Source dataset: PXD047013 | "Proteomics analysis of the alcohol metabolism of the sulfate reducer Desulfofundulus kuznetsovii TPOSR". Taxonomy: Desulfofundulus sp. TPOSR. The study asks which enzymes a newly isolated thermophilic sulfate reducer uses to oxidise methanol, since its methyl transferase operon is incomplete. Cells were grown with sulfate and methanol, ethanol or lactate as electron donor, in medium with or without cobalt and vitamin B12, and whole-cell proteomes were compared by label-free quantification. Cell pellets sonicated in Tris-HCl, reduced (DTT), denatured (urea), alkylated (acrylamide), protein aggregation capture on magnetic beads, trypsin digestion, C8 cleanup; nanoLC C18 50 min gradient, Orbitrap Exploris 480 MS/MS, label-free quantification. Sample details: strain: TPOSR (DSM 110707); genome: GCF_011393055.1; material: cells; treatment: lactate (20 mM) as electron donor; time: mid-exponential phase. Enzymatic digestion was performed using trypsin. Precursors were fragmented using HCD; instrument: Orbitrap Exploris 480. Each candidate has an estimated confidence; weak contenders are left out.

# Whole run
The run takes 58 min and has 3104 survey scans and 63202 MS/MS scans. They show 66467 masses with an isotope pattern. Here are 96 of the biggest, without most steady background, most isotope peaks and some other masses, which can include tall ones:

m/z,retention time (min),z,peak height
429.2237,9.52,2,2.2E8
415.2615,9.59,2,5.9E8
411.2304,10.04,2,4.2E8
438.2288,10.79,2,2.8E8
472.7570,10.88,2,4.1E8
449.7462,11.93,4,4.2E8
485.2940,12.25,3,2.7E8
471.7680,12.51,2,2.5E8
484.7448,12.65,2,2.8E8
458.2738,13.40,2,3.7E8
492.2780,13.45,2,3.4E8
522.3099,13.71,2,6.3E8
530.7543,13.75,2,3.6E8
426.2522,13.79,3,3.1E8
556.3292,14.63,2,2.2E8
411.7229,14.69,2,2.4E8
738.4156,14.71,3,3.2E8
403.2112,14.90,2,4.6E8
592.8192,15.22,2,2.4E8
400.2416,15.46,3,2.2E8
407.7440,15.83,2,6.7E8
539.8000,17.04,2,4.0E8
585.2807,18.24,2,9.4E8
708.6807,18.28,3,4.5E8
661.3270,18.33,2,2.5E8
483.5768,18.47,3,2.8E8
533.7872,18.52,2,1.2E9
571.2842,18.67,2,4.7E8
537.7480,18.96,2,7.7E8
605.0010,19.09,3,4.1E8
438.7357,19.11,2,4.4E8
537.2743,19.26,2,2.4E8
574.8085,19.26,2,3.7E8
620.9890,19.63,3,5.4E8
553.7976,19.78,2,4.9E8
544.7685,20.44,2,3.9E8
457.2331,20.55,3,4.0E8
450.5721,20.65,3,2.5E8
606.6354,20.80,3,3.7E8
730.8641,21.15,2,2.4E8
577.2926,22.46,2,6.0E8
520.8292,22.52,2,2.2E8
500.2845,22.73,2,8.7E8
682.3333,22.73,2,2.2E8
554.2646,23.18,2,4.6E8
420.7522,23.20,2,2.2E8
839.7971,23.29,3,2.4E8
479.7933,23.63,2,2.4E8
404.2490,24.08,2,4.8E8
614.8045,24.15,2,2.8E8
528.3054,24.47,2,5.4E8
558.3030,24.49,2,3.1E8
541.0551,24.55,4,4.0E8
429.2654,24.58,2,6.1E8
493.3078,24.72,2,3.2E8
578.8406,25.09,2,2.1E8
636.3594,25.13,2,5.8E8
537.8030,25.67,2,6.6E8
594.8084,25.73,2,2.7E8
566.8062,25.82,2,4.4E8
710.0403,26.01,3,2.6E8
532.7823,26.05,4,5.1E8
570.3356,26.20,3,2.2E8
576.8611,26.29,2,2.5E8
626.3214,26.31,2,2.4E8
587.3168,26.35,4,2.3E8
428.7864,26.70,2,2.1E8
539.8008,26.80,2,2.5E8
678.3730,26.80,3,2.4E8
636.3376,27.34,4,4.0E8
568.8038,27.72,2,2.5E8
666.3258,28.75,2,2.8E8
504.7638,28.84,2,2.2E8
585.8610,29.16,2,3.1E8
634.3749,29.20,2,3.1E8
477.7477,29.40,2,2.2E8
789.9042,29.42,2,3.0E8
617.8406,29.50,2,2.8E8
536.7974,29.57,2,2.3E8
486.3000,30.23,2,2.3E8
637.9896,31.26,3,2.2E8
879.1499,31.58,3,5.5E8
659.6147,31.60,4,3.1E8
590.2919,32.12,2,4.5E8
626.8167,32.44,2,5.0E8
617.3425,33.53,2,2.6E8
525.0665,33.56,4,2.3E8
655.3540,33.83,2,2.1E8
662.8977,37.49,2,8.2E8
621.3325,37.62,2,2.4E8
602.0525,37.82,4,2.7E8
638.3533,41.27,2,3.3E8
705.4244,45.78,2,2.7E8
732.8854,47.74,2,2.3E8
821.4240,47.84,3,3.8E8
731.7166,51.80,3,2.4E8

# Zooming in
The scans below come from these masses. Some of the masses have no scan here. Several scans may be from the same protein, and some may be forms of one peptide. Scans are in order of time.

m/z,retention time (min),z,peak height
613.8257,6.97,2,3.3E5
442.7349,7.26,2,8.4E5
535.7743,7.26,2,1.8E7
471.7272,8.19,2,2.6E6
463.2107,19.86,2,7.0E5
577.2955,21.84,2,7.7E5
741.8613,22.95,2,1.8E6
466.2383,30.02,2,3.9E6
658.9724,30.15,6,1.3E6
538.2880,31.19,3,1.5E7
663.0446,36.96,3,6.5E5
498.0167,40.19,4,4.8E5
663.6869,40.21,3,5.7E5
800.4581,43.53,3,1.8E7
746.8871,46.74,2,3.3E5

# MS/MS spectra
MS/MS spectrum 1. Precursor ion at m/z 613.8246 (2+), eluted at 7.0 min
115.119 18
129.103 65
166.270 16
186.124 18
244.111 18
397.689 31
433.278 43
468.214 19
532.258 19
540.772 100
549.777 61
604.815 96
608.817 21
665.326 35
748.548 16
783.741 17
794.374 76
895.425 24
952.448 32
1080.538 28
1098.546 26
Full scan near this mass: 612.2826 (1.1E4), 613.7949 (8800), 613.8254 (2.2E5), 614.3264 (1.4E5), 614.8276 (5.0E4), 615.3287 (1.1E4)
Matched peaks:
  433.278 y4
  665.326 b5
  794.374 b6 +E
  397.689 b6++
  895.425 b7 +T
  952.448 b8 +G
  1080.538 b9 +K
  540.772 b9++
  129.103 y1-H2O
  468.214 b8-NH3++
  532.258 b9-NH3++
  604.815 p-H2O++
  186.124 int(GK)
Suggested sequence: RWANHETGKK - 98%

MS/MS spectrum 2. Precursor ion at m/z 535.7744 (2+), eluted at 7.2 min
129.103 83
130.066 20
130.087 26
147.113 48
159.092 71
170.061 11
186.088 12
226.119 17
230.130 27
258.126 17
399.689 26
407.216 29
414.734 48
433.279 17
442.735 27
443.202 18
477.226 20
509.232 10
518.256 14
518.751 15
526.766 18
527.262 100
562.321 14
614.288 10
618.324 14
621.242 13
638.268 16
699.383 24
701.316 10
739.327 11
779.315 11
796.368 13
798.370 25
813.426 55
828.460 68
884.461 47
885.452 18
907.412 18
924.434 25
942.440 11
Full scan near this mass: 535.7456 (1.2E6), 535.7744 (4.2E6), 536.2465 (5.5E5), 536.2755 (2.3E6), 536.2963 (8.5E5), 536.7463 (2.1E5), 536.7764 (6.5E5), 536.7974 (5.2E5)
Compared with scan 1, the neutral mass is about 156.10 Da lighter. The peaks in common include that scan's y4. Shifted by that mass: scan 1's b5 to 509.232 (b4 here), b6 to 638.268 (b5 here), b7 to 739.327 (b6 here), b9 to 924.434 (b8 here).
Matched peaks:
  147.113 y1 +K
  433.279 y4 +TGK
  562.321 y5 +E
  699.383 y6 +H
  813.426 y7 +N
  407.216 y7++
  884.461 y8 +A
  442.735 y8++
  258.126 b2 +WA
  509.232 b4 +NH
  638.268 b5 +E
  739.327 b6 +T
  924.434 b8 +GK
  129.103 y1-H2O
  130.087 y1-NH3
  621.242 b5-NH3
  779.315 b7-NH3
  907.412 b8-NH3
  230.130 a2
  526.766 p-H2O++
  527.262 p-NH3++
  159.092 imm. W
Suggested sequence: WANHETGKK - 99%
Likely interfering peptide: ANSPSHGGMGR, charge 2, m/z 535.75; its peaks: b2 186.088, y5 477.226, y6 614.288, y7 701.316, y8 798.370

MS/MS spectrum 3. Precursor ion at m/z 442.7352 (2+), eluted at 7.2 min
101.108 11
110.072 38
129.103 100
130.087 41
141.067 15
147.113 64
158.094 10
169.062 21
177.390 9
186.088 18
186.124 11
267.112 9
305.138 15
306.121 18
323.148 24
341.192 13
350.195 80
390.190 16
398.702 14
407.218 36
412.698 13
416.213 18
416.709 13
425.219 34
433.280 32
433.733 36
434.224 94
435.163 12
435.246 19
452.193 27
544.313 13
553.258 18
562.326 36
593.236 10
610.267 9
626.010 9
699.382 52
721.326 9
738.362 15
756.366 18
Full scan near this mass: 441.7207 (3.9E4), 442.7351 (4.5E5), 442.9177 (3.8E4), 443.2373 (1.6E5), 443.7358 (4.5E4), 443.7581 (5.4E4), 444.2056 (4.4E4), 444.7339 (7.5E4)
Compared with scan 2, this peptide measures about 186.08 Da lighter. The two peak together, so the shorter may have broken off the longer in the ion source. Shared peaks include scan 2's y1, y4, y5, y6 and y7++. Moved by the same mass: scan 2's b4 to 323.148 (b3 here), b5 to 452.193 (b4 here), b8 to 738.362 (b7 here).
Matched peaks:
  147.113 y1 +K
  433.280 y4 +TGK
  562.326 y5 +E
  699.382 y6 +H
  350.195 y6++
  407.218 y7++ +N
  186.088 b2 +AN
  323.148 b3 +H
  452.193 b4 +E
  610.267 b6 +TG
  738.362 b7 +K
  129.103 y1-H2O
  130.087 y1-NH3
  544.313 y5-H2O
  341.192 y6-H2O++
  398.702 y7-NH3++
  169.062 b2-NH3
  305.138 b3-H2O
  306.121 b3-NH3
  435.163 b4-NH3
  593.236 b6-NH3
  721.326 b7-NH3
  158.094 a2
  433.733 p-H2O++
  434.224 p-NH3++
  186.124 int(GK)
  267.112 int(HE)
  101.108 imm. K
  110.072 imm. H
Suggested sequence: ANHETGKK - 99%

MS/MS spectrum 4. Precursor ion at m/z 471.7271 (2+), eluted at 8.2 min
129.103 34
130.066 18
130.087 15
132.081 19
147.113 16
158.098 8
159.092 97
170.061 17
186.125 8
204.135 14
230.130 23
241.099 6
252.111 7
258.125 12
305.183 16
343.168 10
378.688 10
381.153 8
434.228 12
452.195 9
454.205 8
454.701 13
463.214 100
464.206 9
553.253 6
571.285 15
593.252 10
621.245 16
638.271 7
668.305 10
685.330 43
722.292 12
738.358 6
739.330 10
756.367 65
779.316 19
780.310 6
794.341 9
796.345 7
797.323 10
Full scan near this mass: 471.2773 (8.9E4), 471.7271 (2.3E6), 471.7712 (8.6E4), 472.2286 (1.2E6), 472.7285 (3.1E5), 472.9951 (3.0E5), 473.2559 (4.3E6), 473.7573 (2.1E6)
Against scan 2, this peptide measures about 128.09 Da lighter. Shared peaks include scan 2's b2, b5 and y1. Moved by the same mass: scan 2's b8 to 796.345 (b7 here), y4 to 305.183 (y3 here), y5 to 434.228 (y4 here), y6 to 571.285 (y5 here), y7 to 685.330 (y6 here).
Matched peaks:
  147.113 y1 +K
  204.135 y2 +G
  305.183 y3 +T
  434.228 y4 +E
  571.285 y5 +H
  685.330 y6 +N
  343.168 y6++
  756.367 y7 +A
  378.688 y7++
  258.125 b2 +WA
  638.271 b5 +NHE
  796.345 b7 +TG
  129.103 y1-H2O
  130.087 y1-NH3
  186.125 y2-H2O
  668.305 y6-NH3
  738.358 y7-H2O
  621.245 b5-NH3
  722.292 b6-NH3
  779.316 b7-NH3
  230.130 a2
  463.214 p-NH3++
  252.111 int(NH)
  381.153 int(NHE)
  159.092 imm. W
Suggested sequence: WANHETGK - 99%

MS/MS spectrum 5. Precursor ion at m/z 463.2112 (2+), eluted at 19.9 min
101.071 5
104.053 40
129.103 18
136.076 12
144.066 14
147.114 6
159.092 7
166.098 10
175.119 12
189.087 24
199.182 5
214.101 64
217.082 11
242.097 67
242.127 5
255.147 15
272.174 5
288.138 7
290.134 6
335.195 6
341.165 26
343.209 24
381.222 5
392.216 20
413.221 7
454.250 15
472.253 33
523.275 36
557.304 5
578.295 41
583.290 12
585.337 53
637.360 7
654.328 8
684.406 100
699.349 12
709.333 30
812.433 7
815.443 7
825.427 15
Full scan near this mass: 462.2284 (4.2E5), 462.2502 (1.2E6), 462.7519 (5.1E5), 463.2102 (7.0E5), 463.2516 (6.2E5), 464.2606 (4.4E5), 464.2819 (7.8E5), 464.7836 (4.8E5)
Matched peaks:
  147.114 y1 +K
  335.195 y3 +ST
  392.216 y4 +G
  578.295 y5 +W
  709.333 y6 +M
  217.082 b2 +DT
  129.103 y1-H2O
  189.087 a2
  104.053 imm. M
  159.092 imm. W
Suggested sequence: DTMWGSTK - 99%

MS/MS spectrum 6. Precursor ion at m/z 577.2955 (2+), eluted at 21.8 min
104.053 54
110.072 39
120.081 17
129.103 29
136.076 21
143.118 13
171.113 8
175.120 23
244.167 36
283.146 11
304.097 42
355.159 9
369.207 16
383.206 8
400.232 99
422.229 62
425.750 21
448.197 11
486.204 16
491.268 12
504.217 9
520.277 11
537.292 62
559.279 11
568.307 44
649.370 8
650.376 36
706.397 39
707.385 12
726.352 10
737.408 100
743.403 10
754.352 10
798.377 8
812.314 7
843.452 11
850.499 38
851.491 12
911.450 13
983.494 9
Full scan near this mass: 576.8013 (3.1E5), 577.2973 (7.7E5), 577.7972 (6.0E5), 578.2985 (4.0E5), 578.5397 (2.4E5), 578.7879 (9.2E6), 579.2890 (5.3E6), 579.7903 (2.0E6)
Matched peaks:
  175.120 y1 +R
  649.370 y5
  706.397 y6 +G
  843.452 y7 +H
  422.229 y7++
  448.197 b3 +YFH
  283.146 a2
  110.072 imm. H
  120.081 imm. F
  136.076 imm. Y
Suggested sequence: YFHGYLTPR - 70%; something else - 30%

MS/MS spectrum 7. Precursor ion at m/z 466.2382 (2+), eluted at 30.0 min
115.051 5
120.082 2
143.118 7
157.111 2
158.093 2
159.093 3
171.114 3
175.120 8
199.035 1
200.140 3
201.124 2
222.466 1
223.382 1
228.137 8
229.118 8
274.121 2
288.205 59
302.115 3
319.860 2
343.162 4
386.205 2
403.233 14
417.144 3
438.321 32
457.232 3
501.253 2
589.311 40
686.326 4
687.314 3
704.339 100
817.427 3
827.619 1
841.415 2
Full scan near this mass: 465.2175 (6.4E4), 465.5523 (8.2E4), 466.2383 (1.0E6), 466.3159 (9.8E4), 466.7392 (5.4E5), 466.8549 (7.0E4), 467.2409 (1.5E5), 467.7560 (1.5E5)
Matched peaks:
  175.120 y1 +R
  288.205 y2 +L
  403.233 y3 +D
  589.311 y4 +W
  704.339 y5 +D
  817.427 y6 +I
  115.051 b2 +GG
  228.137 b3 +I
  343.162 b4 +D
  157.111 y1-H2O
  158.093 y1-NH3
  386.205 y3-NH3
  686.326 y5-H2O
  687.314 y5-NH3
  200.140 a3
  457.232 p-H2O++
  143.118 int(GI-CO)
  171.114 int(GI)
  201.124 int(ID-CO)
  229.118 int(ID)
  274.121 int(DW-CO)
  302.115 int(DW)
  417.144 int(DWD)
  159.093 imm. W
Suggested sequence: GGIDWDLR - 99%

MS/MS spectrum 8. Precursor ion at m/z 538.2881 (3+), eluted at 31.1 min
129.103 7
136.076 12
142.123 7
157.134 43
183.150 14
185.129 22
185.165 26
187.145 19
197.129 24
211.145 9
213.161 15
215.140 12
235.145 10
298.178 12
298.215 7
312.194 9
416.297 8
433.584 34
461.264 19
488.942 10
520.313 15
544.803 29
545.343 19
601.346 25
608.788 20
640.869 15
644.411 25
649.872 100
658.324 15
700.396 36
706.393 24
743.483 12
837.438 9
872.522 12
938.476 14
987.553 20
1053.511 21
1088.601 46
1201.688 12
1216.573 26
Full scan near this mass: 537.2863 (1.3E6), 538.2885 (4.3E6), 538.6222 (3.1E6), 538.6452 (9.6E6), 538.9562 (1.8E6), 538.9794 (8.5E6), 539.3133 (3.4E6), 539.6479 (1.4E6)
Matched peaks:
  520.313 y5
  706.393 y6 +W
  837.438 y7 +M
  938.476 y8 +T
  1053.511 y9 +D
  1216.573 y10 +Y
  608.788 y10++
  658.324 y11++ +V
  185.129 b2 +AL
  298.215 b3 +I
  129.103 y1-H2O
  157.134 a2
  136.076 imm. Y
Suggested sequence: ALIVYDTMWGSTKK - 99%
Likely interfering peptide: LTTPLTDEVVEKLR, charge 3, m/z 538.64; its peaks: b2 215.140, y3 416.297, y4 545.343, y5 644.411, y6 743.483, y7 872.522, y8 987.553, y9 1088.601, y10 1201.688

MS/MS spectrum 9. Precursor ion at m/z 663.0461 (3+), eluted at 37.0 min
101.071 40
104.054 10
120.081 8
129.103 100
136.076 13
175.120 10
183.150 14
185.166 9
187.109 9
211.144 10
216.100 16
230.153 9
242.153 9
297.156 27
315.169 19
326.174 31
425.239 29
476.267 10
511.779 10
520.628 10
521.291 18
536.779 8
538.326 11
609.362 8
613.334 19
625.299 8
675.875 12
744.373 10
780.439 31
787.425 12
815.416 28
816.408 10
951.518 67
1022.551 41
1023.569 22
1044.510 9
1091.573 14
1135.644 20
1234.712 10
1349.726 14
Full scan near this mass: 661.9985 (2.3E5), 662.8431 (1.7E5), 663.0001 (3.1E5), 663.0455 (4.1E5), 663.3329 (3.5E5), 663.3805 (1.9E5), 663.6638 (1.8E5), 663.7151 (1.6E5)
Matched peaks:
  175.120 y1 +R
  951.518 y8
  476.267 y8++
  1022.551 y9 +A
  511.779 y9++
  1135.644 y10 +I
  1234.712 y11 +V
  1349.726 y12 +D
  780.439 y14++ +PI
  187.109 b2 +VS
  315.169 b3 +Q
  613.334 y5-NH3
  297.156 b3-H2O
  326.174 int(PID)
  425.239 int(PIDV)
  538.326 int(PIDVI)
  609.362 int(PIDVIA)
  101.071 imm. Q
Suggested sequence: VSQLPIDVIAPSHGVIWR - 99%

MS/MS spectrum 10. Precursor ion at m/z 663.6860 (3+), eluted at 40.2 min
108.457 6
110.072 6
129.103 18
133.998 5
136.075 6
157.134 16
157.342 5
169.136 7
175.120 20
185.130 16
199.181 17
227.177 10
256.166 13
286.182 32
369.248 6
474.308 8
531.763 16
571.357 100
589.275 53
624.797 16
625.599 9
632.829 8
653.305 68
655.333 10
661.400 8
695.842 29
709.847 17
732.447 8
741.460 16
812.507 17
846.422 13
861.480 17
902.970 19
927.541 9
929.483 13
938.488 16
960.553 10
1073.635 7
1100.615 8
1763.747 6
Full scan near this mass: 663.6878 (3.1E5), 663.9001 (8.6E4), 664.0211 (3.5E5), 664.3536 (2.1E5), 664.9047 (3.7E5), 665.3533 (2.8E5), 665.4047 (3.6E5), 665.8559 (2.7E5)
Matched peaks:
  175.120 y1 +R
  474.308 y4 +VTV
  571.357 y5 +P
  286.182 y5++
  741.460 y7 +GI
  812.507 y8 +A
  927.541 y9 +D
  846.422 y16++
  902.970 y17++ +L
  938.488 y18++ +A
  185.130 b2 +IA
  369.248 b4 +LA
  929.483 y18-H2O++
  157.134 a2
  256.166 int(ALA)
Suggested sequence: IALALQDGLEDAGIPVTVR with a calcium ion in place of two protons (+37.947 Da); the site is not settled - 90%

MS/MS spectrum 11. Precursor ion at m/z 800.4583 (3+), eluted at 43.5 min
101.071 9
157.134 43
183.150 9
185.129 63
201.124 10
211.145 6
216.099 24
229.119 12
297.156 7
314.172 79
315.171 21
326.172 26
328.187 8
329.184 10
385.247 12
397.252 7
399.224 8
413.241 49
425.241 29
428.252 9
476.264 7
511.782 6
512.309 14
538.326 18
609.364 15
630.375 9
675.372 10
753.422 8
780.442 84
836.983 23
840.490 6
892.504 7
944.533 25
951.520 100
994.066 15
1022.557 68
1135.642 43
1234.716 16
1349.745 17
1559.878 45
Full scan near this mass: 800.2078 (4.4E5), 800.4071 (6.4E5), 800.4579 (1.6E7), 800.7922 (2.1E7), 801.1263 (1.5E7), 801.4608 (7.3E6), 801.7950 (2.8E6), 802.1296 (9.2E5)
Matched peaks: no assignments
Suggested sequence: unknown

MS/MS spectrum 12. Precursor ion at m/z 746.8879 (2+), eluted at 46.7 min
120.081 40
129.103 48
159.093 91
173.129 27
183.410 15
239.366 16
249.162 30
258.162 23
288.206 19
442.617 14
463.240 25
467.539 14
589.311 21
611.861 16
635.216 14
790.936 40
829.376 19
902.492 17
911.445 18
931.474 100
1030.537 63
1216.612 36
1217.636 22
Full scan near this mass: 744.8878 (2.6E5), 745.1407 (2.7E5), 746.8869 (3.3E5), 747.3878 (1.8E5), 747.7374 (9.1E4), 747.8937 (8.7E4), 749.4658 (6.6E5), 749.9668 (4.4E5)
Matched peaks:
  288.206 y2 +LR
  589.311 y4 +WD
  931.474 y8
  1030.537 y9 +V
  1216.612 y10 +W
  463.240 b3 +IYW
  249.162 a2
  159.093 imm. W
Suggested sequence: IYWVGGIDWDLR - 90%

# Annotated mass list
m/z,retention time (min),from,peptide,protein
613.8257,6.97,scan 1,RWANHETGKK,Flavorubredoxin (A0A1M6G5M6)
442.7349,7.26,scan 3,ANHETGKK,Flavorubredoxin (A0A1M6G5M6)
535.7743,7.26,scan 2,WANHETGKK,Flavorubredoxin (A0A1M6G5M6)
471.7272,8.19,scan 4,WANHETGK,Flavorubredoxin (A0A1M6G5M6)
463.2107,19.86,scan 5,DTMWGSTK,Flavorubredoxin (A0A1M6G5M6)
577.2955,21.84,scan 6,YFHGYLTPR (uncertain),"Flavorubredoxin (A0A1M6G5M6), if the peptide is right"
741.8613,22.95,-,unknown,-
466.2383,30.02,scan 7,GGIDWDLR,Flavorubredoxin (A0A1M6G5M6)
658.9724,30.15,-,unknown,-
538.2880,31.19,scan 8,ALIVYDTMWGSTKK,Flavorubredoxin (A0A1M6G5M6)
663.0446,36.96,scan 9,VSQLPIDVIAPSHGVIWR,Flavorubredoxin (A0A1M6G5M6)
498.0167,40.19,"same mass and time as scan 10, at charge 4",IALALQDGLEDAGIPVTVR with a calcium ion in place of two protons (+37.947 Da); the site is not settled,Flavorubredoxin (A0A1M6G5M6)
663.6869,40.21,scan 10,"IALALQDGLEDAGIPVTVR and a calcium ion in place of two protons (+37.947 Da), position not fixed by the fragments",Flavorubredoxin (A0A1M6G5M6)
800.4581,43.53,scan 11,unknown,-
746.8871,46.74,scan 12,IYWVGGIDWDLR,Flavorubredoxin (A0A1M6G5M6)

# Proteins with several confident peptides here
- Scans 1, 2, 3, 4, 5, 7, 8, 9, 10 and 12: 10 peptides of Flavorubredoxin (SAMN02745219_01640, A0A1M6G5M6, Desulfofundulus thermosubterraneus). These scans cover residues 10-21, 210-227 and 239-281 of its 390 residues. Scan 6 may belong here too.